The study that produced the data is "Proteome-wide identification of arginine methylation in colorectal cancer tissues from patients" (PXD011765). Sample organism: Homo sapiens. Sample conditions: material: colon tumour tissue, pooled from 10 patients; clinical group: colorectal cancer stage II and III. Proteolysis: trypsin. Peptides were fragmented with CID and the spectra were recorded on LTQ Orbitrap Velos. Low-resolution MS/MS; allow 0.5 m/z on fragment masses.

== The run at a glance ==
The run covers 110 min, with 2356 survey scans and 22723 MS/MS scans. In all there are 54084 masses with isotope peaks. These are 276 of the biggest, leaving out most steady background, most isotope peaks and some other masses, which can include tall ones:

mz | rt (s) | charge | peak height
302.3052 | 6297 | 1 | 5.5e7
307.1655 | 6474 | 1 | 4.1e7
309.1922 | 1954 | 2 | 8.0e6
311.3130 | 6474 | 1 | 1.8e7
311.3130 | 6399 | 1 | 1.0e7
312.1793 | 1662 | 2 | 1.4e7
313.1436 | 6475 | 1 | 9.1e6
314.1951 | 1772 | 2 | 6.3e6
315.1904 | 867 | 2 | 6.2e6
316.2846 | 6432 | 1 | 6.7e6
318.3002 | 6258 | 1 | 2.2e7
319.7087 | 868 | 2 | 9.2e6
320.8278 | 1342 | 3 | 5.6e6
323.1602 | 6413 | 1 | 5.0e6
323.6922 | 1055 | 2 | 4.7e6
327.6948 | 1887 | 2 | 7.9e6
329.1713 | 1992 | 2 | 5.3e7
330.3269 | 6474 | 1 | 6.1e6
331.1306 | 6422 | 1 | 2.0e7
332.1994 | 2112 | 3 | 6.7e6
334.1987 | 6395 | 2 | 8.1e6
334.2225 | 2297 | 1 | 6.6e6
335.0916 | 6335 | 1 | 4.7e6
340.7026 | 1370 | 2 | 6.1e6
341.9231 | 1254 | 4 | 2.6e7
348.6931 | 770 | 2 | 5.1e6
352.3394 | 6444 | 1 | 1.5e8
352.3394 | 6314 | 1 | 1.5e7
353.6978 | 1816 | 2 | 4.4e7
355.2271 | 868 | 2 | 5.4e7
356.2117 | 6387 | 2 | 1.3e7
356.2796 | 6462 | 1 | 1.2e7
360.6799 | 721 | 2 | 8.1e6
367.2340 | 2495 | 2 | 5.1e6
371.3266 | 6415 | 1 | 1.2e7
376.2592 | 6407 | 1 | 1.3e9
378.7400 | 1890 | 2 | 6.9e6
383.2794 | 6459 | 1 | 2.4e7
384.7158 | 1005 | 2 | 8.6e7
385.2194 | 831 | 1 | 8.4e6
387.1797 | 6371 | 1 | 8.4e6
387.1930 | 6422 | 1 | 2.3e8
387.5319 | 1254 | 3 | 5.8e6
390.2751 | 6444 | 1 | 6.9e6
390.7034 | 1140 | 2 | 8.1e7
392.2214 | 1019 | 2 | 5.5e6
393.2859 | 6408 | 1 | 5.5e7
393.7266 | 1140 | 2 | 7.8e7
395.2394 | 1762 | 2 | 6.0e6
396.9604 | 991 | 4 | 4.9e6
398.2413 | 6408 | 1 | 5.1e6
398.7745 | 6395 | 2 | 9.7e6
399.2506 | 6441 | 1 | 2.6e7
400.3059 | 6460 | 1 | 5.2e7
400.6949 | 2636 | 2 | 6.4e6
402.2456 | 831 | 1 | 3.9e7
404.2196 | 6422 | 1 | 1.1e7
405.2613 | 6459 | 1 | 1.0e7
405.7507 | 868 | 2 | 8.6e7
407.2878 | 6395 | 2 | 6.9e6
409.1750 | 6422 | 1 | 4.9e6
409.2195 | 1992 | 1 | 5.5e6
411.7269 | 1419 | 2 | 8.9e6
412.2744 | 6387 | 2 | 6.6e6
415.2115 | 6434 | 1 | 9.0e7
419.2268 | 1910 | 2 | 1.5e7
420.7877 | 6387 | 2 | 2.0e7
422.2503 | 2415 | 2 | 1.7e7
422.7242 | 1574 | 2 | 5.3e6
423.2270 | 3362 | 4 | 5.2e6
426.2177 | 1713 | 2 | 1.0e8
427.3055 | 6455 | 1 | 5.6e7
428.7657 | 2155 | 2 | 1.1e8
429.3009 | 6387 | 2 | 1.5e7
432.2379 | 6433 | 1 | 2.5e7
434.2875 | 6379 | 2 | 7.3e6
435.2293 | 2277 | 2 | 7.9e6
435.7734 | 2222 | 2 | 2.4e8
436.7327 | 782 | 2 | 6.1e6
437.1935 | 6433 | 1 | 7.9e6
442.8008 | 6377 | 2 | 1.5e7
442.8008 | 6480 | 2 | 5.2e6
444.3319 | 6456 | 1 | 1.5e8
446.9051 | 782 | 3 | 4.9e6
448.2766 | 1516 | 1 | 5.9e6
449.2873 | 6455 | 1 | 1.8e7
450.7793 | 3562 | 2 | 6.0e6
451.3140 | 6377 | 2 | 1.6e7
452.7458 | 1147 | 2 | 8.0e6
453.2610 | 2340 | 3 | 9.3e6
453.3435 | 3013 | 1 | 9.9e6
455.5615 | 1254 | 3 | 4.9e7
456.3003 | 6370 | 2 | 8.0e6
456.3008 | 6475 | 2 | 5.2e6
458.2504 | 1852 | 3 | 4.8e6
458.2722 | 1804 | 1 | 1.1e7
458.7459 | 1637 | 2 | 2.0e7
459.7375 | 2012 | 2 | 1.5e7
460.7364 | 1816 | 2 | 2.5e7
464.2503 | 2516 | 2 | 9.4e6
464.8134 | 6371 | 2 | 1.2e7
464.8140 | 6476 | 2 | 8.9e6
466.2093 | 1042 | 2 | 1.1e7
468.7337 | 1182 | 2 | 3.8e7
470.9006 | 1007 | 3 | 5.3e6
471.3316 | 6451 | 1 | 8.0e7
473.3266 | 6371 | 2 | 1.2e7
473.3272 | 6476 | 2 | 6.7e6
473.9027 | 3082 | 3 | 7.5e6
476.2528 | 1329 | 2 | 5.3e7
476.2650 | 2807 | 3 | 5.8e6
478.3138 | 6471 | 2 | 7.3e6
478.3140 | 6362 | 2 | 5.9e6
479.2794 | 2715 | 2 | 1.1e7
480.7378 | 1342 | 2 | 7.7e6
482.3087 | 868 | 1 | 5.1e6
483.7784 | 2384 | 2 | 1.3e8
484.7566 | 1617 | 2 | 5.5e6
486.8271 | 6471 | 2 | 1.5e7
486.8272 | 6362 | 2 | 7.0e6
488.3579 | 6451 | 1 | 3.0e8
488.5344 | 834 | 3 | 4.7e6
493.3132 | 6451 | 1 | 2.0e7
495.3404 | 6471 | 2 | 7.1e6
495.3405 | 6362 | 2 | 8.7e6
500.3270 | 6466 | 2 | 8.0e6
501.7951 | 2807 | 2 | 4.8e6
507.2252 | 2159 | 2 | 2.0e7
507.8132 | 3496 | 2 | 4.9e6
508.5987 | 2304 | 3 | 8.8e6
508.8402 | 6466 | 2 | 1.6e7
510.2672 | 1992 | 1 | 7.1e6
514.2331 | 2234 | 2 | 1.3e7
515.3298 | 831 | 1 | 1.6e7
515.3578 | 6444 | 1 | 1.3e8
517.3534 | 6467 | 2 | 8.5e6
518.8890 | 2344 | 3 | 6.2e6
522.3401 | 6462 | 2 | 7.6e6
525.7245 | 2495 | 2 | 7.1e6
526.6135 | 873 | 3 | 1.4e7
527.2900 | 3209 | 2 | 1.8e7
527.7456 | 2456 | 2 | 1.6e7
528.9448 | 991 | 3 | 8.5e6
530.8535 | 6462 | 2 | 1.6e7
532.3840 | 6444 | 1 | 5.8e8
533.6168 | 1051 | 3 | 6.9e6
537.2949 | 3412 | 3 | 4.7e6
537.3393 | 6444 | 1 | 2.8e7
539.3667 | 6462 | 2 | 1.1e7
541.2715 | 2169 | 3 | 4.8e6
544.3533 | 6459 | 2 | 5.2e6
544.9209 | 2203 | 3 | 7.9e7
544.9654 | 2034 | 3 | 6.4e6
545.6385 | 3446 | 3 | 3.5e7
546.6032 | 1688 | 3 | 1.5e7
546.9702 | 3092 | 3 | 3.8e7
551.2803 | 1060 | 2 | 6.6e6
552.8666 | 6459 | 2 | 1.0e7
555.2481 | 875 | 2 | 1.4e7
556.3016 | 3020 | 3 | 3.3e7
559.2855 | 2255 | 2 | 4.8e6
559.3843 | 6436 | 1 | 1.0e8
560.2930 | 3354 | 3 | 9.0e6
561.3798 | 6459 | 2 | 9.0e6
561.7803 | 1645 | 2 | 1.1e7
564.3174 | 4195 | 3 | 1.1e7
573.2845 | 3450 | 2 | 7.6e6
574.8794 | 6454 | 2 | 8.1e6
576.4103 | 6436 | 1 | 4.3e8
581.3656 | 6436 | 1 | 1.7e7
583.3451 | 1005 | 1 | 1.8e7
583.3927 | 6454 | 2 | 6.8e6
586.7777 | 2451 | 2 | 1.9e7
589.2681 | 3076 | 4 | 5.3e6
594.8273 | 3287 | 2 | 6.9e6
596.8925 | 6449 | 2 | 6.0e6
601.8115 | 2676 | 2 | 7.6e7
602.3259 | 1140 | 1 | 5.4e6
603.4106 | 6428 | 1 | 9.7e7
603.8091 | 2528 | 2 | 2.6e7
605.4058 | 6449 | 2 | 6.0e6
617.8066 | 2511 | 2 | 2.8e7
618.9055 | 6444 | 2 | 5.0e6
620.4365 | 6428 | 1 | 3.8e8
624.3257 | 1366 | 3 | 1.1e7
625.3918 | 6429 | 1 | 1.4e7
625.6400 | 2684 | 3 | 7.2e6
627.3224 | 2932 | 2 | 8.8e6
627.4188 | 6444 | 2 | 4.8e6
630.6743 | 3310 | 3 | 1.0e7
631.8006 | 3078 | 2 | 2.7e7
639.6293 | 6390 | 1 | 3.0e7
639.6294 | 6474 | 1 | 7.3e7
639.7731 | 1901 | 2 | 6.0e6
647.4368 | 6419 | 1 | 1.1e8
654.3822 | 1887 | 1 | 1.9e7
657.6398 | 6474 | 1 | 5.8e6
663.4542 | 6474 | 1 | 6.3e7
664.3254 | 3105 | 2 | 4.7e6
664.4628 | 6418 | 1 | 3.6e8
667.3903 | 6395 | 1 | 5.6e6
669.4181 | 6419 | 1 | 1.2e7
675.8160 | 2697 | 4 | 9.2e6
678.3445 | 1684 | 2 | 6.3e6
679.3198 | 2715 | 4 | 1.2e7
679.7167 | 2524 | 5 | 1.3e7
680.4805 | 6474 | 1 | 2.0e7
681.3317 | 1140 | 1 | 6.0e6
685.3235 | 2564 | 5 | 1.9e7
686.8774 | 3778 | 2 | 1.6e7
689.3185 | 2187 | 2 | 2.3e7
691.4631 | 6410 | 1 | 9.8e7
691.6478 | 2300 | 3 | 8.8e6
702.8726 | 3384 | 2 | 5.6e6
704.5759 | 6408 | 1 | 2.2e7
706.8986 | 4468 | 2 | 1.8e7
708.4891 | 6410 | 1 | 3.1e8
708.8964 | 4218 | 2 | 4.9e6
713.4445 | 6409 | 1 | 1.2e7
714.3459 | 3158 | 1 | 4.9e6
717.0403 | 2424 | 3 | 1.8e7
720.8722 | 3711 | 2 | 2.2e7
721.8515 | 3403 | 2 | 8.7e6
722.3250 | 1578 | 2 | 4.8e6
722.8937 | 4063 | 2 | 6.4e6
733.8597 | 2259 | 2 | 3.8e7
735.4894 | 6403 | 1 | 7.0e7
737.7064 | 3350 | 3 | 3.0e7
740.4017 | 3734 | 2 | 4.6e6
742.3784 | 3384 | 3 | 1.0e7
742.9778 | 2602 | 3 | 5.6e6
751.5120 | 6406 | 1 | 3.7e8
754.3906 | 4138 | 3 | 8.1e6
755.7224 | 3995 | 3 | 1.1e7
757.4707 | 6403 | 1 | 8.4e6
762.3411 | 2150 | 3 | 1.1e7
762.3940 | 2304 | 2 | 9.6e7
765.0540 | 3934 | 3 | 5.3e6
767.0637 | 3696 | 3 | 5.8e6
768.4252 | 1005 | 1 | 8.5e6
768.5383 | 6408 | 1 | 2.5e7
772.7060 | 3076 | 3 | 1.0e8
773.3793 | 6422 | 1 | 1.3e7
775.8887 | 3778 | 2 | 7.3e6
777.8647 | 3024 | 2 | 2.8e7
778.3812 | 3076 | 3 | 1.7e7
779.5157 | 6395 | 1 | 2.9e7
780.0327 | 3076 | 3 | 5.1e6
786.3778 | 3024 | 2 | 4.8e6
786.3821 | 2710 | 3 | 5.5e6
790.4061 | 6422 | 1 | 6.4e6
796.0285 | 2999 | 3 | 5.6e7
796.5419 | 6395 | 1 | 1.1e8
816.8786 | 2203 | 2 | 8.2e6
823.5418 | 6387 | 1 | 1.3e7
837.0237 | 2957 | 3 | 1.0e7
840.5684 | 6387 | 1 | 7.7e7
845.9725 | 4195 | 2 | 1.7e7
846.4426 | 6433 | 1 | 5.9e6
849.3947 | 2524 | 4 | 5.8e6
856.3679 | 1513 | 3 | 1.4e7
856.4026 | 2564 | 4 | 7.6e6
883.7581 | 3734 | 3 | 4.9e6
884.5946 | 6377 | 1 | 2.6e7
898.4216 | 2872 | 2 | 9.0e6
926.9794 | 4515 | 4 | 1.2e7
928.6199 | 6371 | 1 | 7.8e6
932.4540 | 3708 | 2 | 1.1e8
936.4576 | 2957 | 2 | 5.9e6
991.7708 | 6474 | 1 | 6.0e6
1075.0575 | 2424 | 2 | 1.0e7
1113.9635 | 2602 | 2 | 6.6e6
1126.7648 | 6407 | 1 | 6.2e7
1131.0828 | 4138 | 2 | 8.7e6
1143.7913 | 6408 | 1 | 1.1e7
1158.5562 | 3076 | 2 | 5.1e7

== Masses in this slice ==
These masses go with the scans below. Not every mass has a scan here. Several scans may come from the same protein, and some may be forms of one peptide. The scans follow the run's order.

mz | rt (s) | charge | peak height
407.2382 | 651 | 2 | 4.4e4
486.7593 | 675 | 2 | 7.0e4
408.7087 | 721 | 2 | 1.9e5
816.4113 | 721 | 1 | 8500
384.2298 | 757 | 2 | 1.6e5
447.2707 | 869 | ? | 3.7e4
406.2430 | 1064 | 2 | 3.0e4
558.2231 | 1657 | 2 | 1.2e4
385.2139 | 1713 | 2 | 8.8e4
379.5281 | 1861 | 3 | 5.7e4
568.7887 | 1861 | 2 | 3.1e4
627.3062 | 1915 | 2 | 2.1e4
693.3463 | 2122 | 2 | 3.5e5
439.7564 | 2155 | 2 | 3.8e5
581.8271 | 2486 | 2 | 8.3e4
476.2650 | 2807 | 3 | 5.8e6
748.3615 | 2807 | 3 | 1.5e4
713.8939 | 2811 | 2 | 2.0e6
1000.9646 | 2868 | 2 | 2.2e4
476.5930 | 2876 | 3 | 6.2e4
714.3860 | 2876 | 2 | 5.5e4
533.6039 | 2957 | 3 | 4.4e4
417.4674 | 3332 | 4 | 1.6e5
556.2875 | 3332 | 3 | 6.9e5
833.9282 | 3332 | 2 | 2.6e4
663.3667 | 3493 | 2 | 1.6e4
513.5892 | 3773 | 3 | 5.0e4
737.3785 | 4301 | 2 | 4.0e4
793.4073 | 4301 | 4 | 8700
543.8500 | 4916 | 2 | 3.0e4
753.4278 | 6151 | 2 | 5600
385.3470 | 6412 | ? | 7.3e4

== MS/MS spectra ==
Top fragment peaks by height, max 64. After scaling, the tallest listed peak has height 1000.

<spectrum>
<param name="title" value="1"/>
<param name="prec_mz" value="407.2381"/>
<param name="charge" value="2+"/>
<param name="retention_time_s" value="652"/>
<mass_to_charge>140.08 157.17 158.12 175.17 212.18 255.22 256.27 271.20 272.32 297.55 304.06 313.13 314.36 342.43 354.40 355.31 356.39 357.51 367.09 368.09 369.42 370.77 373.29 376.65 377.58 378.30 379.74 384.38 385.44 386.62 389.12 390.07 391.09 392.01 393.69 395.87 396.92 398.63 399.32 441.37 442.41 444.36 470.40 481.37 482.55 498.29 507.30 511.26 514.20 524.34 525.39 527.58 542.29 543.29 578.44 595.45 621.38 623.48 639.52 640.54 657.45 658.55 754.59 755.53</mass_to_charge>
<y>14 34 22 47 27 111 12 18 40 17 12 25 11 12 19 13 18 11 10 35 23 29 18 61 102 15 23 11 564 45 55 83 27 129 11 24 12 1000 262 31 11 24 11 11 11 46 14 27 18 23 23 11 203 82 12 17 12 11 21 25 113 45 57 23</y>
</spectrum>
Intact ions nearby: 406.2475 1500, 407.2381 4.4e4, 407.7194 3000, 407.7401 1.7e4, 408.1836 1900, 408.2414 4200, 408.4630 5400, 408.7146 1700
Identified fragments:
- 157.17: y1-H2O
- 175.17: y1
- 255.22: y2-NH3
- 398.63: precursor-H2O++
- 441.37: b4
- 442.41: b4 isotope
- 444.36: y4
- 524.34: b5-H2O
- 542.29: b5
- 640.54: y6-NH3
- 657.45: y6
- 658.55: y6 isotope
First choice: RNVATPR, almost certain
Protein: Glycogen phosphorylase, muscle form (PYGM, P11217) (or a close relative)

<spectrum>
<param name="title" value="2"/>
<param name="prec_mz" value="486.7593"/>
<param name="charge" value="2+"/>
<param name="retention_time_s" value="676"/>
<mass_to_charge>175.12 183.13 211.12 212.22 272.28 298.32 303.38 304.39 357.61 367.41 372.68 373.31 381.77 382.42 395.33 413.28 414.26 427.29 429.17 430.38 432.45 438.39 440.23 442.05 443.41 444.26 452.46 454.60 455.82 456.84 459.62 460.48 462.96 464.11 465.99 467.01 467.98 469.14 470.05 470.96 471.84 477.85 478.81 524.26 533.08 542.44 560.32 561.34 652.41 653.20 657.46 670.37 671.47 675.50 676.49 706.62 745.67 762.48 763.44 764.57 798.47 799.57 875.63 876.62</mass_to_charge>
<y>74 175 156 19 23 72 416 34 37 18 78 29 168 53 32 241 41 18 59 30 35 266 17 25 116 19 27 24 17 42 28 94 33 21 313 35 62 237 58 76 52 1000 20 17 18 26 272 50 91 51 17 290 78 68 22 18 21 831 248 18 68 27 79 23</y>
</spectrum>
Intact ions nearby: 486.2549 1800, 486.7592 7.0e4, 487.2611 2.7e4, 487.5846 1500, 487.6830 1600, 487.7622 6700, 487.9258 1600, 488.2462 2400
Identified fragments:
- 175.12: y1
- 183.13: a2
- 211.12: b2
- 298.32: b3
- 303.38: y2
- 381.77: y6++
- 395.33: b4-H2O
- 413.28: b4
- 432.45: y3
- 438.39: y7++
- 477.85: precursor-H2O++
- 542.44: y4-H2O
- 560.32: y4
- 561.34: y4 isotope
- 652.41: b6-H2O
- 670.37: b6
- 671.47: b6 isotope
- 675.50: y5
- 676.49: y5 isotope
- 762.48: y6
- 763.44: y6 isotope
- 798.47: b7
- 799.57: b7 isotope
- 875.63: y7
- 876.62: y7 isotope
First choice: PLSDQEKR, almost certain
Protein: Glycogen phosphorylase, muscle form (PYGM, P11217)

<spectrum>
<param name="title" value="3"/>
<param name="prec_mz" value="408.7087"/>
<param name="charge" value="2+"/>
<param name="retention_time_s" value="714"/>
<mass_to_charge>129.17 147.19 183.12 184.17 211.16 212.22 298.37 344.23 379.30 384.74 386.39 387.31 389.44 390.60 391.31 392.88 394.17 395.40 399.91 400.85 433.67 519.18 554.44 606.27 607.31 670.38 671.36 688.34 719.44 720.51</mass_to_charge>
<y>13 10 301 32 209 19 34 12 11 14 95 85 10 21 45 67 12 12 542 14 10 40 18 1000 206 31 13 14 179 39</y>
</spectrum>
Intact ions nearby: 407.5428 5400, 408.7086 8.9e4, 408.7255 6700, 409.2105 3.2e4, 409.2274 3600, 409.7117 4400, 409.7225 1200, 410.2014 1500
Against scan 2, this peptide measures about 156.10 Da lighter. Recurring here: scan 2's b2, b3 and b6. Moved by the same mass: scan 2's y2 to 147.19 (y1 here), y5 to 519.18 (y4 here), y6 to 606.27 (y5 here), y7 to 719.44 (y6 here).
Identified fragments:
- 147.19: y1
- 183.12: a2
- 211.16: b2
- 298.37: b3
- 386.39: y3-H2O
- 399.91: precursor-H2O++
- 519.18: y4
- 606.27: y5
- 607.31: y5 isotope
- 670.38: b6
- 671.36: b6 isotope
- 719.44: y6
- 720.51: y6 isotope
First choice: PLSDQEK, highly likely
Protein: Glycogen phosphorylase, muscle form (PYGM, P11217)

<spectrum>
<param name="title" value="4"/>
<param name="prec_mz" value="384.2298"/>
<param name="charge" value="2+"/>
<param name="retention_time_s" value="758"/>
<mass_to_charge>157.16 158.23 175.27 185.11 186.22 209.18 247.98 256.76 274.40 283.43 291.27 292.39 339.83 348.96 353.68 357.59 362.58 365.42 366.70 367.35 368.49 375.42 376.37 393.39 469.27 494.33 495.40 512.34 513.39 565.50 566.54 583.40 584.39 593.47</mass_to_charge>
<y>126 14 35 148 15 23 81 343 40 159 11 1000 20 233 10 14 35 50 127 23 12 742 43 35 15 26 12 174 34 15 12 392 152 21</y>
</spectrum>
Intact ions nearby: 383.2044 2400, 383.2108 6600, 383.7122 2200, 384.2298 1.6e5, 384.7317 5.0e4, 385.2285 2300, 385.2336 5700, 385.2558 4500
Identified fragments:
- 157.16: a2 or y1-H2O
- 175.27: y1
- 185.11: b2
- 247.98: b5++ or y4-H2O++
- 256.76: y4++
- 274.40: y2
- 283.43: y5-H2O++
- 292.39: y5++
- 348.96: y6++
- 365.42: a4
- 393.39: b4
- 512.34: y4
- 513.39: y4 isotope
- 583.40: y5
- 584.39: y5 isotope
- 593.47: b6
First choice: ALAHTVR, almost certain
Protein: Glycogen phosphorylase, muscle form (PYGM, P11217) (or a close relative)

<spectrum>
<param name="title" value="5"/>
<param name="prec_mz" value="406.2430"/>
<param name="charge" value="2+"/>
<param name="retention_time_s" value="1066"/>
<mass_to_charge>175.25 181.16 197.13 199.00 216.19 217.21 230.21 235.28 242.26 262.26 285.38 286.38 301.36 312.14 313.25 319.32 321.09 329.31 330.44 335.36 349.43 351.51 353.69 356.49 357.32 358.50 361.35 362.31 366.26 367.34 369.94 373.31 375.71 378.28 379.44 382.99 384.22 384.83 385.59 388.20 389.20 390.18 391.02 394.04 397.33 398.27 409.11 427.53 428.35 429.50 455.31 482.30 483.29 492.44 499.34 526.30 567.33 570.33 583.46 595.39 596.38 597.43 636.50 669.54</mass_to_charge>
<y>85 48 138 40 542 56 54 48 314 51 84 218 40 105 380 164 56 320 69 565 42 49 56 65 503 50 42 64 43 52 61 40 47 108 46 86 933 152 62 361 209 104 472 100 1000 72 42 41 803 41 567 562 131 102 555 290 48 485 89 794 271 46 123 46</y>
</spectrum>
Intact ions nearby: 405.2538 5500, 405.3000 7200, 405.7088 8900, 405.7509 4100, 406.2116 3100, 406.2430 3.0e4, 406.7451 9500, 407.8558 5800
Identified fragments:
- 242.26: b3
- 286.38: y2
- 313.25: b4
- 335.36: y7++
- 357.32: y3
- 358.50: y3 isotope
- 366.26: b5-H2O
- 384.22: b5
- 397.33: precursor-H2O++
- 428.35: y4
- 429.50: y4 isotope
- 455.31: b6
- 499.34: y5
- 526.30: b7
- 570.33: y6
- 669.54: y7
First choice: AAVAAAAPR(me), almost certain
Protein: Polyadenylate-binding protein 4 (PABPC4, Q13310)

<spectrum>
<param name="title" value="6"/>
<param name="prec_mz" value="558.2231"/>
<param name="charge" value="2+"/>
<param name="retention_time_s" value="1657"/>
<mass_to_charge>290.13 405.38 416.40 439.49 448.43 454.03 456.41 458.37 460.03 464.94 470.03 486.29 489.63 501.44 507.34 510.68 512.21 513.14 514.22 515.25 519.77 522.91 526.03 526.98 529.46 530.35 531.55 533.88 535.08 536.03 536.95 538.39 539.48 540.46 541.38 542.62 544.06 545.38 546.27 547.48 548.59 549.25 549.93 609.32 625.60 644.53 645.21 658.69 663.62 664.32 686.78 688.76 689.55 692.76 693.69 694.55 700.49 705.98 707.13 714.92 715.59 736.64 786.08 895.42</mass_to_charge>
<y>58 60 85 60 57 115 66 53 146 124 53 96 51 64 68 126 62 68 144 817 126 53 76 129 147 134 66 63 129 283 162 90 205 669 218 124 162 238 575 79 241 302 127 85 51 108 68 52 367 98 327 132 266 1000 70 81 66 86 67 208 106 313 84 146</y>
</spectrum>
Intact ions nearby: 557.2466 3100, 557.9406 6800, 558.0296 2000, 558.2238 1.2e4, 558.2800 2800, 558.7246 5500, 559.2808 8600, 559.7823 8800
Identified fragments: nothing assigned
First choice: no confident match

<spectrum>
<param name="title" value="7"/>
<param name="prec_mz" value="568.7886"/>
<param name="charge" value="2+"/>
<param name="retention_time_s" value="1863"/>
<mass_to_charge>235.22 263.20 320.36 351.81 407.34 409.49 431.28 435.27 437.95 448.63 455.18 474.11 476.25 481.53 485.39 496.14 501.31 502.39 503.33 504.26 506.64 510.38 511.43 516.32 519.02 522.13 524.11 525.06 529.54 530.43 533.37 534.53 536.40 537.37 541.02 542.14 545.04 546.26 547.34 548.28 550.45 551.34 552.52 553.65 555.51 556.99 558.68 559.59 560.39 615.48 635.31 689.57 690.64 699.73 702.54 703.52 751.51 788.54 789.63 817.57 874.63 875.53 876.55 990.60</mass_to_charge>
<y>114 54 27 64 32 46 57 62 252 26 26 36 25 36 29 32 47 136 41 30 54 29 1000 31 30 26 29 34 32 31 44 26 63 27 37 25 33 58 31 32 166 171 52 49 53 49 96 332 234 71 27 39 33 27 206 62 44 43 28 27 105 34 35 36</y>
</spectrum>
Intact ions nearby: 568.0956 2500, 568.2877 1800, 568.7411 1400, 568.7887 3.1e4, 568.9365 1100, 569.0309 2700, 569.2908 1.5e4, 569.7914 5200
Identified fragments:
- 235.22: a2
- 263.20: b2
- 431.28: y4
- 435.27: b4
- 437.95: y9++
- 485.39: y5-NH3
- 502.39: y5
- 503.33: y5 isotope
- 511.43: y10++
- 559.59: precursor-H2O++
- 615.48: y6
- 635.31: b6
- 702.54: y7
- 703.52: y7 isotope
- 817.57: y8
- 874.63: y9
- 875.53: y9 isotope
- 876.55: b8
- 990.60: b10
First choice: DFGDSLAR(me)GGK, almost certain
Protein: Intermembrane lipid transfer protein VPS13C (VPS13C, Q709C8)

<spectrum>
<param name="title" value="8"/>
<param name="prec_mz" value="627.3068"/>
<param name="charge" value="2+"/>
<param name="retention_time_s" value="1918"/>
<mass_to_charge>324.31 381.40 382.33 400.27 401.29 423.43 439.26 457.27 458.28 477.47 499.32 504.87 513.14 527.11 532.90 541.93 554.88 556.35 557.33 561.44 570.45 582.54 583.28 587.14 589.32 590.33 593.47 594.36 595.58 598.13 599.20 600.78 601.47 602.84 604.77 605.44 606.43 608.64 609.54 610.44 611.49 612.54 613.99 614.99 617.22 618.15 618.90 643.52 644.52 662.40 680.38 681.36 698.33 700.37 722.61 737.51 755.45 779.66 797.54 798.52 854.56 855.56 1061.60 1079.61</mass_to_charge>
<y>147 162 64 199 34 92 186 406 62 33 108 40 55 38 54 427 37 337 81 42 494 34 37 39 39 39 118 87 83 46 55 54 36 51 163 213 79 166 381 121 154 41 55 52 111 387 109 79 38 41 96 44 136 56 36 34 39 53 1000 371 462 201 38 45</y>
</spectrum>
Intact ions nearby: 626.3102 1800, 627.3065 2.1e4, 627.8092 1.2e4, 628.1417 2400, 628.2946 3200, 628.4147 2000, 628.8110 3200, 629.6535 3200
Identified fragments:
- 400.27: b5
- 401.29: b5 isotope
- 439.26: b6-H2O
- 457.27: b6
- 458.28: b6 isotope
- 499.32: y4
- 541.93: y11++
- 556.35: y5
- 557.33: y5 isotope
- 570.45: y12++
- 611.49: b8
- 612.54: b8 isotope
- 618.15: precursor-H2O++
- 643.52: y6
- 644.52: y6 isotope
- 680.38: b9-H2O
- 681.36: b9-H2O isotope
- 698.33: b9
- 700.37: y7
- 755.45: b10
- 797.54: y8
- 798.52: y8 isotope
- 854.56: y9
- 855.56: y9 isotope
- 1061.60: b13-H2O
- 1079.61: b13
First choice: GGGPMGPGSGPNLR, almost certain
Protein: Decreased expression in renal and prostate cancer protein (DERPC, P0CG12)

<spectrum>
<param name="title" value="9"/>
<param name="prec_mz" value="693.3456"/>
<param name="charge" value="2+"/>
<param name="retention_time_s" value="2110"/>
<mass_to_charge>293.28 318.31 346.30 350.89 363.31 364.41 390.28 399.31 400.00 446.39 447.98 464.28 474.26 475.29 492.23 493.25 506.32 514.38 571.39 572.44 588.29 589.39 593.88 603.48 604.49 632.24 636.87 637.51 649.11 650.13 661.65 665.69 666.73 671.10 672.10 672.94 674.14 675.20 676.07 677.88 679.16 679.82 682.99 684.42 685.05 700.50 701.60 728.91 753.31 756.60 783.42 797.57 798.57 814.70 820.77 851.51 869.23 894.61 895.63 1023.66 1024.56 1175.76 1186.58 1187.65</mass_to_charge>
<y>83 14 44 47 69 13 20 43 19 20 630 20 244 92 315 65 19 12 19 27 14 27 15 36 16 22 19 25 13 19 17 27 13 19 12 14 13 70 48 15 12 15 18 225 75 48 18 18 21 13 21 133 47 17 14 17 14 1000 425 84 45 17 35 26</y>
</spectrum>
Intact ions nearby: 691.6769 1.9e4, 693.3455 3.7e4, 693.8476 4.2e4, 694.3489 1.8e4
Identified fragments:
- 293.28: y5-H2O++
- 346.30: b3-NH3
- 350.89: y6++
- 363.31: b3
- 364.41: b3 isotope
- 399.31: y7++
- 447.98: y8++
- 474.26: b4-H2O
- 492.23: b4
- 493.25: b4 isotope
- 572.44: b5-NH3
- 589.39: b5
- 603.48: y5
- 604.49: y5 isotope
- 684.42: precursor-H2O++
- 700.50: y6
- 701.60: y6 isotope
- 783.42: b7
- 797.57: y7
- 798.57: y7 isotope
- 894.61: y8
- 895.63: y8 isotope
- 1023.66: y9
- 1024.56: y9 isotope
- 1186.58: y10
- 1187.65: y10 isotope
First choice: QAYEPPPPPAYR, almost certain
Protein: Thyroid receptor-interacting protein 6 (TRIP6, Q15654)

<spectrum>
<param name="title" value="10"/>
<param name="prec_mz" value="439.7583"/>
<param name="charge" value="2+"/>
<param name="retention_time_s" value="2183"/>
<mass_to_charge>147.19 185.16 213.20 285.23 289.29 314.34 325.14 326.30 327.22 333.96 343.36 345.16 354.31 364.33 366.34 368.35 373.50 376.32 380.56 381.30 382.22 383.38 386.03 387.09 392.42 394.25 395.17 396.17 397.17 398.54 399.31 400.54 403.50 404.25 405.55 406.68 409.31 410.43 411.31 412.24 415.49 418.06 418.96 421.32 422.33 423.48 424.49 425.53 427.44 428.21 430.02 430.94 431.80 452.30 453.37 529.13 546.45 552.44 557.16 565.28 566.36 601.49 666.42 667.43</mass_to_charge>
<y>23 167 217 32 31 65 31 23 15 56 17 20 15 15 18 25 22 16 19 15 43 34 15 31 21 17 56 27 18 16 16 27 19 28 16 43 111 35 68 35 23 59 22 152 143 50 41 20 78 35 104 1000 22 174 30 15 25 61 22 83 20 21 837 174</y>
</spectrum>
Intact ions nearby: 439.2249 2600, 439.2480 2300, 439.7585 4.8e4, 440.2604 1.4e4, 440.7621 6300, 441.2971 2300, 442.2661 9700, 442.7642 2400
Identified fragments:
- 185.16: a2
- 213.20: b2
- 289.29: y2
- 314.34: b3
- 409.31: b4-H2O
- 410.43: b4-H2O isotope
- 427.44: b4
- 430.94: precursor-H2O++
- 452.30: y3
- 453.37: y3 isotope
- 565.28: y4
- 566.36: y4 isotope
- 666.42: y5
- 667.43: y5 isotope
First choice: VITLYNR, highly likely
Protein: Glycogen phosphorylase, muscle form (PYGM, P11217)

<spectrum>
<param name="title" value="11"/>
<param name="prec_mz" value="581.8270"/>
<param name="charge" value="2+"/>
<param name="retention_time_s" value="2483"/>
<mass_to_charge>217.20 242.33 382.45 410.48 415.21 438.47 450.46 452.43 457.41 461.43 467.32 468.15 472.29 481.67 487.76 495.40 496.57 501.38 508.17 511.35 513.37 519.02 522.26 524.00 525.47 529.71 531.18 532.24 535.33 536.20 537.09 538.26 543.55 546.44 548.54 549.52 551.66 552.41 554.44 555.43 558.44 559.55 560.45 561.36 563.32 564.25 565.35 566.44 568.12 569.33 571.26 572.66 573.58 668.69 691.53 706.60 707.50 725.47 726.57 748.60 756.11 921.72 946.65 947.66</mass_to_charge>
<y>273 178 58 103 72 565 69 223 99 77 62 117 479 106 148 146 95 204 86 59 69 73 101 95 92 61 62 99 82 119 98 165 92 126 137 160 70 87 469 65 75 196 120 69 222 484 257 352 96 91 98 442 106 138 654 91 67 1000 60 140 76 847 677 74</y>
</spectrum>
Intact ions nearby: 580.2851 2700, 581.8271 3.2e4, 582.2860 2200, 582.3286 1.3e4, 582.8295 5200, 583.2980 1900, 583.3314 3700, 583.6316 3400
Identified fragments:
- 217.20: y2
- 242.33: b3
- 410.48: a5
- 415.21: y4
- 438.47: b5
- 467.32: a6
- 472.29: y5
- 495.40: b6
- 571.26: y6
- 572.66: precursor-H2O++
- 668.69: y7
- 691.53: b8
- 725.47: y8
- 726.57: y8 isotope
- 748.60: b9
- 921.72: y10
- 946.65: b11
- 947.66: b11 isotope
First choice: VAAPVGPVGPTPT, almost certain
Protein: Splicing factor 3B subunit 2 (SF3B2, Q13435)

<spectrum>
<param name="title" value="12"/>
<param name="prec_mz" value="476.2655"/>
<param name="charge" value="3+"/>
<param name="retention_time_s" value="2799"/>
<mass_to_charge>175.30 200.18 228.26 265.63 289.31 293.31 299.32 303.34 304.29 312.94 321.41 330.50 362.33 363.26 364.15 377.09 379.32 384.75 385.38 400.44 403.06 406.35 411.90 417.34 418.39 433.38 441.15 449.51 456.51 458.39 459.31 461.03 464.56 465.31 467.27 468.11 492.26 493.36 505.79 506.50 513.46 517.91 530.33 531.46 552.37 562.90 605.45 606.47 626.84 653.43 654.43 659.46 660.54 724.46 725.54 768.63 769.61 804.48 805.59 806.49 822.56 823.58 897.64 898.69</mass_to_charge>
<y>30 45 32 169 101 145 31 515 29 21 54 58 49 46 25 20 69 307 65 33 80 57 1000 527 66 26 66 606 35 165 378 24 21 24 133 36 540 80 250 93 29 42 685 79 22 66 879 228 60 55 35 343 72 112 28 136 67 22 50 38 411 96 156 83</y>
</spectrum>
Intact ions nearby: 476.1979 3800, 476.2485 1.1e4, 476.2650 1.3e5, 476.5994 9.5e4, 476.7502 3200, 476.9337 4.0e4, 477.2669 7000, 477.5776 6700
Identified fragments:
- 175.30: y1
- 265.63: y4++
- 303.34: y2 or b5++
- 362.33: b3-NH3
- 379.32: b3
- 384.75: b6++
- 403.06: y6-H2O++
- 411.90: y6++
- 417.34: y3
- 418.39: y3 isotope
- 449.51: b7++
- 492.26: b4
- 493.36: b4 isotope
- 505.79: b8++
- 530.33: y4
- 531.46: y4 isotope
- 562.90: b9++
- 605.45: b5
- 606.47: b5 isotope
- 659.46: y5
- 660.54: y5 isotope
- 768.63: b6
- 769.61: b6 isotope
- 804.48: y6-H2O
- 822.56: y6
- 823.58: y6 isotope
- 897.64: b7
- 898.69: b7 isotope
First choice: HLQIIYEINQR, almost certain
Protein: Glycogen phosphorylase, muscle form (PYGM, P11217)

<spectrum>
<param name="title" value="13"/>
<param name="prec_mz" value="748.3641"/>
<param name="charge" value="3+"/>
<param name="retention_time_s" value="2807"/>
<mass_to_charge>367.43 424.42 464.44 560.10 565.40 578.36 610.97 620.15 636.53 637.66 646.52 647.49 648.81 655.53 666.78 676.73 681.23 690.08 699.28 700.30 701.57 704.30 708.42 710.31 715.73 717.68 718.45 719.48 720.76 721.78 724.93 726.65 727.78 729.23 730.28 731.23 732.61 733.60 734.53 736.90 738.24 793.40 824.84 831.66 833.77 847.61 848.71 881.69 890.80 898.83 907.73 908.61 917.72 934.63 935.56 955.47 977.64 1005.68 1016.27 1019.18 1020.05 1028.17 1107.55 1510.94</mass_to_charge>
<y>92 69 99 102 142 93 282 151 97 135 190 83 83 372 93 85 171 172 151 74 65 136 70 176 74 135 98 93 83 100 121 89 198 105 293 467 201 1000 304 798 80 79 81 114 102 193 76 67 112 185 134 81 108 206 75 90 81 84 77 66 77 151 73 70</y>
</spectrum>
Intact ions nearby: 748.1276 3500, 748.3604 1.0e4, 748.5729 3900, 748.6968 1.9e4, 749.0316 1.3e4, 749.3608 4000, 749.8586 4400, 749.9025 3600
Identified fragments:
- 367.43: y6++
- 424.42: y7++
- 464.44: y3
- 560.10: y10++
- 565.40: y4
- 578.36: b7
- 620.15: b14++
- 636.53: y5
- 646.52: b15-H2O++
- 655.53: b15++
- 690.08: b16-H2O++
- 699.28: b16++
- 733.60: y6
- 734.53: y6 isotope
- 793.40: b9
- 833.77: y16++
- 847.61: y7
- 848.71: y7 isotope
- 881.69: b20-H2O++
- 890.80: b20++
- 934.63: y8
- 935.56: y8 isotope
- 1005.68: y9
- 1019.18: b22-H2O++
- 1028.17: b22++
- 1107.55: b13-H2O
- 1510.94: b17
First choice: GAGSSAFSQSSGTLASNPATFQR(me), highly likely
Protein: Decreased expression in renal and prostate cancer protein (DERPC, P0CG12)

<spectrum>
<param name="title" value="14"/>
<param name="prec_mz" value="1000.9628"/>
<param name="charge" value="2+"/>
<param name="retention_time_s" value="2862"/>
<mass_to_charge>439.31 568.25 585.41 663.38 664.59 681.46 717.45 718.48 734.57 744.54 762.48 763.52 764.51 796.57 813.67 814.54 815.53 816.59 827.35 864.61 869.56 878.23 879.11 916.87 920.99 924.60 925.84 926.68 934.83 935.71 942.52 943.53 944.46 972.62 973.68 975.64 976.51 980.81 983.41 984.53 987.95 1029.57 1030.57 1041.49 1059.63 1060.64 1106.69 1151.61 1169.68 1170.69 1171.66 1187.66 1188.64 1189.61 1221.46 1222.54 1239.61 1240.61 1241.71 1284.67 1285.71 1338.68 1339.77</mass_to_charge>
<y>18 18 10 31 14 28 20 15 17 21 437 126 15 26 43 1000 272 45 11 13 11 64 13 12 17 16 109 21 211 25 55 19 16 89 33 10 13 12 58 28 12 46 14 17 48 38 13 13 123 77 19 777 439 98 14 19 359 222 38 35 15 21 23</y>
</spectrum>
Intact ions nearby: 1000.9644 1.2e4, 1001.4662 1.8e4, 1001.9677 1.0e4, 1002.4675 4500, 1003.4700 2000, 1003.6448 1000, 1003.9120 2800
Identified fragments:
- 663.38: b7
- 744.54: b8-H2O
- 762.48: b8
- 763.52: b8 isotope
- 796.57: y7-H2O
- 814.54: y7
- 815.53: y7 isotope
- 934.83: b18++
- 942.52: y8
- 943.53: y8 isotope
- 972.62: b10
- 973.68: b10 isotope
- 1029.57: y9
- 1030.57: y9 isotope
- 1059.63: b11
- 1060.64: b11 isotope
- 1169.68: b12-H2O
- 1187.66: b12
- 1188.64: b12 isotope
- 1239.61: y11
- 1240.61: y11 isotope
- 1284.67: b13
- 1285.71: b13 isotope
- 1338.68: y12
First choice: GGEHGPQVPLSQPPEDELD, almost certain
Protein: Thyroid receptor-interacting protein 6 (TRIP6, Q15654)

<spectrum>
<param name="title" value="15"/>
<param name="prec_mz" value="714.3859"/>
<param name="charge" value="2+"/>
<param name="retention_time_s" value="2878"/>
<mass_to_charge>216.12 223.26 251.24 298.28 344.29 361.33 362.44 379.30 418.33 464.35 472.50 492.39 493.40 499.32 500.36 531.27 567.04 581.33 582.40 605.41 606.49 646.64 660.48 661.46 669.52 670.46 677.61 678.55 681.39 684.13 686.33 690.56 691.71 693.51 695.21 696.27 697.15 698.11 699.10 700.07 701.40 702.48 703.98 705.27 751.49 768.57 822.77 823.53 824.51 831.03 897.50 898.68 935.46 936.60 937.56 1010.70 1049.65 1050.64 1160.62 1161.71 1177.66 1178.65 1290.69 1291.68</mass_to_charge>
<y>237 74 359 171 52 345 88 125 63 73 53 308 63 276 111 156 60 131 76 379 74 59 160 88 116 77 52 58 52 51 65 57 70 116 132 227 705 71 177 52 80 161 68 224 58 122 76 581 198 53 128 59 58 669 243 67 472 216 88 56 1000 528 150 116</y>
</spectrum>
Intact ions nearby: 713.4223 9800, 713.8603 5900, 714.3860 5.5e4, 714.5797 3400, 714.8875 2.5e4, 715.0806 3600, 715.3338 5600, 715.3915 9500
Against scan 12, this peptide measures about 0.98 Da heavier. Recurring here: that scan's b3, b4, b5, b6 and b7.
Identified fragments:
- 223.26: a2
- 251.24: b2
- 361.33: b3-H2O
- 362.44: b3-H2O isotope
- 379.30: b3
- 418.33: y3
- 464.35: a4
- 492.39: b4
- 493.40: b4 isotope
- 531.27: y4
- 605.41: b5
- 606.49: b5 isotope
- 660.48: y5
- 661.46: y5 isotope
- 705.27: precursor-H2O++
- 751.49: b6-NH3
- 768.57: b6
- 823.53: y6
- 824.51: y6 isotope
- 897.50: b7
- 898.68: b7 isotope
- 936.60: y7
- 937.56: y7 isotope
- 1010.70: b8
- 1049.65: y8
- 1050.64: y8 isotope
- 1160.62: y9-NH3
- 1161.71: y9-NH3 isotope
- 1177.66: y9
- 1178.65: y9 isotope
- 1290.69: y10
- 1291.68: y10 isotope
First choice: HLQIIYEINQ(deam)R, highly likely
Protein: Glycogen phosphorylase, muscle form (PYGM, P11217)

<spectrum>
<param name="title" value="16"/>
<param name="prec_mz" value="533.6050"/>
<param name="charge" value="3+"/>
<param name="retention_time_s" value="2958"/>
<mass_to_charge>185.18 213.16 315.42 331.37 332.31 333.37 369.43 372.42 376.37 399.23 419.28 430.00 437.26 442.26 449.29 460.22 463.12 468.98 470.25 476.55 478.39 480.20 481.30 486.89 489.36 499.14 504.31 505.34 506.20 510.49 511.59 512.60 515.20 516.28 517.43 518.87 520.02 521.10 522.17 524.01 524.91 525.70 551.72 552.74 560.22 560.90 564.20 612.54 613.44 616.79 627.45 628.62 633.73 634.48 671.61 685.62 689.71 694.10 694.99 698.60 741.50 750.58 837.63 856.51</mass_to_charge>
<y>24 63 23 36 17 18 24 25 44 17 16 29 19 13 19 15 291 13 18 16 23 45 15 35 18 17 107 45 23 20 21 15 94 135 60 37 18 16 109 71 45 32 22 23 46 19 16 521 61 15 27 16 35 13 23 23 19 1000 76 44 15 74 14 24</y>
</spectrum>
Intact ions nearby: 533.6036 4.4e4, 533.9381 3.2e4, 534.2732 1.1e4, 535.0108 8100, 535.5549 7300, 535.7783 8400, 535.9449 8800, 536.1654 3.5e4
Identified fragments: nothing assigned
First choice: not identified

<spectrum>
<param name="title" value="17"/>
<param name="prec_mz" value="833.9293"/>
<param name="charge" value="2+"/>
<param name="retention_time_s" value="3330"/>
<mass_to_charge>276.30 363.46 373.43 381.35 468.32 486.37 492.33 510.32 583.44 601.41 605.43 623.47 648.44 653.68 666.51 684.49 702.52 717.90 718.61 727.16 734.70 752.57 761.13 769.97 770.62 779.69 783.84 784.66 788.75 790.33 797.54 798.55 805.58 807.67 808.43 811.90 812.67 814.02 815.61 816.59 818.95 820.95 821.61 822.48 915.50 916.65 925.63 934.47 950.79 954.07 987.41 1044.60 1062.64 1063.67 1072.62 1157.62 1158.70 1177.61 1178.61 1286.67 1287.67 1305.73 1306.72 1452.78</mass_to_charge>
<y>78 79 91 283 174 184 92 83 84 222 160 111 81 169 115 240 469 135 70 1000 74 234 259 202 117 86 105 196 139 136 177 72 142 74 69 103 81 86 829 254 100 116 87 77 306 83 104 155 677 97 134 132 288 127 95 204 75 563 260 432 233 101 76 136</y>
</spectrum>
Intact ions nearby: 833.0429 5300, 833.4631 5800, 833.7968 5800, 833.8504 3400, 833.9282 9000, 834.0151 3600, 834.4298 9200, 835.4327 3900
Identified fragments:
- 363.46: y3-H2O
- 381.35: y3
- 492.33: y4-H2O
- 510.32: y4
- 605.43: b5
- 623.47: y5
- 653.68: y10++
- 727.16: y11++
- 752.57: b6 or y6
- 761.13: b12++
- 915.50: y7
- 916.65: y7 isotope
- 1044.60: b8
- 1062.64: y8
- 1063.67: y8 isotope
- 1157.62: b9
- 1158.70: b9 isotope
- 1177.61: y9
- 1178.61: y9 isotope
- 1286.67: b10
- 1305.73: y10
- 1306.72: y10 isotope
- 1452.78: y11
First choice: TIFKDFYELEPHK, almost certain
Protein: Glycogen phosphorylase, muscle form (PYGM, P11217)

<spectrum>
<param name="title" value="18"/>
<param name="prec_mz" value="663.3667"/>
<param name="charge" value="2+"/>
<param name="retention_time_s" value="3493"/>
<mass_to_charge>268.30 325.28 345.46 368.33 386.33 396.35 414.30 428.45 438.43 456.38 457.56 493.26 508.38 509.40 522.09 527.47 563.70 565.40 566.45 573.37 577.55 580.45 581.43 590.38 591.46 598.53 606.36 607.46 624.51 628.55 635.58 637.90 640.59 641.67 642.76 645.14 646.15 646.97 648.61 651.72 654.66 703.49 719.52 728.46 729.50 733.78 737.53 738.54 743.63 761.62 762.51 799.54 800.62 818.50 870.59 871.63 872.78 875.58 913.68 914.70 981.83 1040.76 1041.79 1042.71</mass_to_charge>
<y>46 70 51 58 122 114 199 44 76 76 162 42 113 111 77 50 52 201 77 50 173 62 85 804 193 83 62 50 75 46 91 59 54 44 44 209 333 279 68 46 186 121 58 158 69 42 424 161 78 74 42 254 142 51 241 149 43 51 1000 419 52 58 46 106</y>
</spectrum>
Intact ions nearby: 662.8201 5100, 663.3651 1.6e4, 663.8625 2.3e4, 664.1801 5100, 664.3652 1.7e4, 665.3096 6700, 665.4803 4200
Identified fragments:
- 268.30: b3-H2O
- 325.28: b4-H2O
- 428.45: a5
- 438.43: b5-H2O
- 456.38: b5
- 508.38: y4
- 527.47: b6
- 565.40: y5
- 566.45: y5 isotope
- 577.55: y11++
- 580.45: b7-H2O
- 598.53: b7
- 654.66: precursor-H2O++
- 728.46: y6
- 729.50: y6 isotope
- 761.62: b8
- 762.51: b8 isotope
- 799.54: y7
- 800.62: y7 isotope
- 818.50: b9
- 870.59: y8
- 871.63: y8 isotope
- 1040.76: y10
- 1041.79: y10 isotope
First choice: ATLGLAAYGYGIR, almost certain
Protein: Glycogen phosphorylase, muscle form (PYGM, P11217) (or a close relative)

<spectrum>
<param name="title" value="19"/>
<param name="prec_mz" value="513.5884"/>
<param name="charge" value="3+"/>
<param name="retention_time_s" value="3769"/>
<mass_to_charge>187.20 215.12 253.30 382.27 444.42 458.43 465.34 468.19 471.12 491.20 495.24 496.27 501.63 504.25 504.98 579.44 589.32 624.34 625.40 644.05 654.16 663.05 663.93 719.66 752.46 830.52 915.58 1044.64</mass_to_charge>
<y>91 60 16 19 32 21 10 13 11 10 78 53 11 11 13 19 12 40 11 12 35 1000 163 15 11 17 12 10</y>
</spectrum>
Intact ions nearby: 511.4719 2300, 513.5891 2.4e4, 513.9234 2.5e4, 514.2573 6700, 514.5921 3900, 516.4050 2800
Identified fragments:
- 187.20: a2
- 215.12: b2
- 458.43: b7++
- 495.24: y4
- 624.34: y5
- 625.40: y5 isotope
- 654.16: y10-H2O++
- 663.05: y10++
- 752.46: b6
First choice: TIFKDFYELEPH, almost certain
Protein: Glycogen phosphorylase, muscle form (PYGM, P11217)

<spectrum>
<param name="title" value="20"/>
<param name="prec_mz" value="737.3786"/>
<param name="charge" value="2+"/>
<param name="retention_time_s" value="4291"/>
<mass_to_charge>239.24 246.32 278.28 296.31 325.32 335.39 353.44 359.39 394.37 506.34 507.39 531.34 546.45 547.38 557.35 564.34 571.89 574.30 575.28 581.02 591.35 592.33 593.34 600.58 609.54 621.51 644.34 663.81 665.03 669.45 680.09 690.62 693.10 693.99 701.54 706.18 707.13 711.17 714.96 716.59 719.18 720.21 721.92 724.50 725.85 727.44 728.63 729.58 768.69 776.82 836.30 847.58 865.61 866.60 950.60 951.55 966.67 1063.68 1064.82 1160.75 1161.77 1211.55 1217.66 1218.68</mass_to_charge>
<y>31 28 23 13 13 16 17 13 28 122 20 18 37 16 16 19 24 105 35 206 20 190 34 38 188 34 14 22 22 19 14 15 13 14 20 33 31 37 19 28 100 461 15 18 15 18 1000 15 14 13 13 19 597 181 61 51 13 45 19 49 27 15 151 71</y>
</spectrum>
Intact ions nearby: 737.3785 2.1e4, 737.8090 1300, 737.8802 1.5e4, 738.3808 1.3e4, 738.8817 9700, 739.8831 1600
Identified fragments:
- 239.24: b2-H2O
- 246.32: y2
- 394.37: b4-NH3
- 506.34: y4
- 507.39: y4 isotope
- 571.89: y10-H2O++
- 581.02: y10++
- 591.35: b6-H2O
- 592.33: b6-NH3
- 593.34: b6-NH3 isotope
- 600.58: y11-H2O++
- 609.54: b6 or y11++
- 621.51: y5
- 728.63: precursor-H2O++
- 865.61: y7
- 866.60: y7 isotope
- 950.60: b9-H2O
- 1063.68: y9
- 1064.82: y9 isotope
- 1160.75: y10
- 1161.77: y10 isotope
- 1217.66: y11
- 1218.68: y11 isotope
First choice: QQGPPTPFDFLGR(me), almost certain
Protein: RelA-associated inhibitor (PPP1R13L, Q8WUF5)

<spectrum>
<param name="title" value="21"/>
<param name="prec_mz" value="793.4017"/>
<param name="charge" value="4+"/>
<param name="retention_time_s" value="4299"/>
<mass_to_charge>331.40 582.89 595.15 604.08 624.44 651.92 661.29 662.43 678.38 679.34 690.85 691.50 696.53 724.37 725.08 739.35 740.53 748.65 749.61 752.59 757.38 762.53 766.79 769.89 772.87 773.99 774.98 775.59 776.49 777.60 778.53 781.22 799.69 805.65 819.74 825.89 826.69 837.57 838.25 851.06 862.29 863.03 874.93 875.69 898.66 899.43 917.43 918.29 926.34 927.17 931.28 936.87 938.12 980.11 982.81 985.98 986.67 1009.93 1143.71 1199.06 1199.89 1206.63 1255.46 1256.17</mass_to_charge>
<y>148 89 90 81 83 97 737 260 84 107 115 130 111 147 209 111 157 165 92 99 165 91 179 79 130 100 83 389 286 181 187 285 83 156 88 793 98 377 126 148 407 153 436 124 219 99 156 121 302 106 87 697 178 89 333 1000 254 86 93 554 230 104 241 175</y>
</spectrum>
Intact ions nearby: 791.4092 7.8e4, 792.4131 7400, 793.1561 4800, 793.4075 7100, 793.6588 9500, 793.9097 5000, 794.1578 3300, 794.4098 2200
Identified fragments:
- 331.40: y5++
- 604.08: b11++
- 661.29: y5
- 662.43: y5 isotope
- 678.38: b6-H2O
- 679.34: b6-NH3 or y18+++
- 724.37: b13++
- 757.38: y6-NH3
- 781.22: b14++
- 825.89: y22+++
- 837.57: b23+++
- 862.29: y15++
- 874.93: y23+++
- 898.66: y24+++
- 926.34: y16++
- 936.87: y25+++
- 982.81: y17++
- 985.98: y26+++
- 1199.06: b22++
- 1206.63: b11
First choice: TNFDAFPDKVAIQLN(deam)DTHPSLAIPELM(ox)R, more likely than not; TNFDAFPDKVAIQ(deam)LNDTHPSLAIPELM(ox)R, less likely
Same sequence; the site is what is uncertain.
Protein: Glycogen phosphorylase, muscle form (PYGM, P11217), if the peptide is right

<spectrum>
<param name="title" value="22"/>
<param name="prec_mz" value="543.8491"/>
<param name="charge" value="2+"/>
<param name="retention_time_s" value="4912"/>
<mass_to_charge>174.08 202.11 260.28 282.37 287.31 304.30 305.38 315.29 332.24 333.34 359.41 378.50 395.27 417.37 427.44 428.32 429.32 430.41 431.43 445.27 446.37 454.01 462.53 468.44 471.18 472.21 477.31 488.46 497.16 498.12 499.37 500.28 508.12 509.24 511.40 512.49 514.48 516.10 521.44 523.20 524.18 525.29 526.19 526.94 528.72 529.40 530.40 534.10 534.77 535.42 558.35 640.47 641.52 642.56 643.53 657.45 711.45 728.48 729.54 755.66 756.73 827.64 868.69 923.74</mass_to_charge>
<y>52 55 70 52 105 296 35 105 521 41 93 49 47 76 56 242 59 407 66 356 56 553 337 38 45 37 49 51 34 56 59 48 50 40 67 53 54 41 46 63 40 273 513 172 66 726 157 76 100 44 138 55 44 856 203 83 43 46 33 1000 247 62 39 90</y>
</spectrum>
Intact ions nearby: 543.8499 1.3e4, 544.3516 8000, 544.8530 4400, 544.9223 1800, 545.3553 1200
Identified fragments:
- 260.28: y2
- 304.30: a2
- 332.24: b2
- 359.41: y3
- 417.37: a3
- 427.44: b3-H2O
- 428.32: b3-NH3
- 429.32: b3-NH3 isotope
- 430.41: y4
- 431.43: y4 isotope
- 445.27: b3
- 446.37: b3 isotope
- 511.40: y5-H2O
- 529.40: y5
- 530.40: y5 isotope
- 534.77: precursor-H2O++
- 558.35: b4
- 642.56: y6
- 643.53: y6 isotope
- 657.45: b5
- 728.48: b6
- 755.66: y7
- 756.73: y7 isotope
- 827.64: b7
- 868.69: y8
First choice: W(diox)LLLVAVLK, highly likely

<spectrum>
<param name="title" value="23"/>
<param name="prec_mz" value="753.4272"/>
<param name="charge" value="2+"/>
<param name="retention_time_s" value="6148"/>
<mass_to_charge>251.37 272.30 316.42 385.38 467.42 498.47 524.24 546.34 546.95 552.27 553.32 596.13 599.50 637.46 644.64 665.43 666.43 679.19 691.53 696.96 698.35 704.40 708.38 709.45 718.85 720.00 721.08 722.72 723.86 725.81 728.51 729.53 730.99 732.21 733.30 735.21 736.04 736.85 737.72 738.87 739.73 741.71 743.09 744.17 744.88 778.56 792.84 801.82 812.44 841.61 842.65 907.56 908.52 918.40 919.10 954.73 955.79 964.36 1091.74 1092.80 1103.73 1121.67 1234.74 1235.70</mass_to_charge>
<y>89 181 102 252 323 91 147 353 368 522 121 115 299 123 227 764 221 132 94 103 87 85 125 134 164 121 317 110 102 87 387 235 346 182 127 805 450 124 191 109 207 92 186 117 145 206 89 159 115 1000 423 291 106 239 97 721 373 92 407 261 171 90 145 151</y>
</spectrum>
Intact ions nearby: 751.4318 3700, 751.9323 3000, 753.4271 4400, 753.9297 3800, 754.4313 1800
Identified fragments:
- 272.30: y2
- 385.38: y3
- 498.47: y4
- 546.34: y9++
- 552.27: b4
- 553.32: b4 isotope
- 596.13: y10++
- 599.50: y5
- 637.46: a5
- 644.64: y11++
- 665.43: b5
- 666.43: b5 isotope
- 728.51: y6
- 729.53: y6 isotope
- 778.56: b6
- 841.61: y7
- 842.65: y7 isotope
- 907.56: b7
- 908.52: b7 isotope
- 954.73: y8
- 955.79: y8 isotope
- 1091.74: y9
- 1092.80: y9 isotope
- 1103.73: b9-H2O
- 1121.67: b9
- 1234.74: b10
First choice: W(diox)PVHLLETLLPR, highly likely
Protein: Glycogen phosphorylase, muscle form (PYGM, P11217)

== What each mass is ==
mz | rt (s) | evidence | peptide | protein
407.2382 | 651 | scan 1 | RNVATPR | PYGM (or a close relative)
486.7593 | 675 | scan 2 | PLSDQEKR | PYGM
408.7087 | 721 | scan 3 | PLSDQEK | PYGM
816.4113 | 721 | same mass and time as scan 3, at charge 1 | PLSDQEK | PYGM
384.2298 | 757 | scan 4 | ALAHTVR | PYGM (or a close relative)
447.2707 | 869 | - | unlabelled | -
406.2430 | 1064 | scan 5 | AAVAAAAPR(me) | PABPC4
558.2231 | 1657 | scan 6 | unlabelled | -
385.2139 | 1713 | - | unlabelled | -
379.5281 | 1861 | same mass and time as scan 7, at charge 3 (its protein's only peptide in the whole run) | DFGDSLAR(me)GGK | VPS13C (rests on one peptide)
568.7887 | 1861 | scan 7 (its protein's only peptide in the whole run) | DFGDSLAR(me)GGK | VPS13C (rests on one peptide)
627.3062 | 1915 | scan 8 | GGGPMGPGSGPNLR | DERPC
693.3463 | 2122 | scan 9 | QAYEPPPPPAYR | TRIP6
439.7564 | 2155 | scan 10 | VITLYNR | PYGM
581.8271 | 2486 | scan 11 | VAAPVGPVGPTPT | SF3B2
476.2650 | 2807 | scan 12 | HLQIIYEINQR | PYGM
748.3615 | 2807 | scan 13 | GAGSSAFSQSSGTLASNPATFQR(me) | DERPC
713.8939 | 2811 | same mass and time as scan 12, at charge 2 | HLQIIYEINQR | PYGM
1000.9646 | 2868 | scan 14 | GGEHGPQVPLSQPPEDELD | TRIP6
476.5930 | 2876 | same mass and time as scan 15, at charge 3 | HLQIIYEINQ(deam)R | PYGM
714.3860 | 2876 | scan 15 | HLQIIYEINQ(deam)R | PYGM
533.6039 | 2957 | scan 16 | unlabelled | -
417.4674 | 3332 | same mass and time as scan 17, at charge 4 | TIFKDFYELEPHK | PYGM
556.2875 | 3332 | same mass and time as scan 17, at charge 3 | TIFKDFYELEPHK | PYGM
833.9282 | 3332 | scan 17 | TIFKDFYELEPHK | PYGM
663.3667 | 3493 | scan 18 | ATLGLAAYGYGIR | PYGM (or a close relative)
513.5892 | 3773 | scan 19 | TIFKDFYELEPH | PYGM
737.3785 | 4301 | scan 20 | QQGPPTPFDFLGR(me) | PPP1R13L
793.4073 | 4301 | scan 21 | TNFDAFPDKVAIQLN(deam)DTHPSLAIPELM(ox)R (uncertain) | PYGM, if the peptide is right
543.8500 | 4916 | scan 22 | W(diox)LLLVAVLK | -
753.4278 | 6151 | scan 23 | W(diox)PVHLLETLLPR | PYGM
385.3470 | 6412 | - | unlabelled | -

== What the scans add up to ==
- Scans 1, 2, 3, 4, 10, 12, 15, 17, 18, 19 and 23: 10 peptides of Glycogen phosphorylase, muscle form (PYGM, P11217). These scans cover residues 4-11, 44-50, 55-61, 149-161, 388-410, 467-479 and 584-590 of its 842 residues. 3 of the peptides could also come from a close relative. Scan 21 may belong here too.
- Scans 8 and 13: 2 peptides of Decreased expression in renal and prostate cancer protein (DERPC, P0CG12). These scans cover residues 173-186 and 365-387 of its 524 residues.
- Scans 9 and 14: 2 peptides of Thyroid receptor-interacting protein 6 (TRIP6, Q15654). These scans cover residues 121-132 and 239-257 of its 476 residues.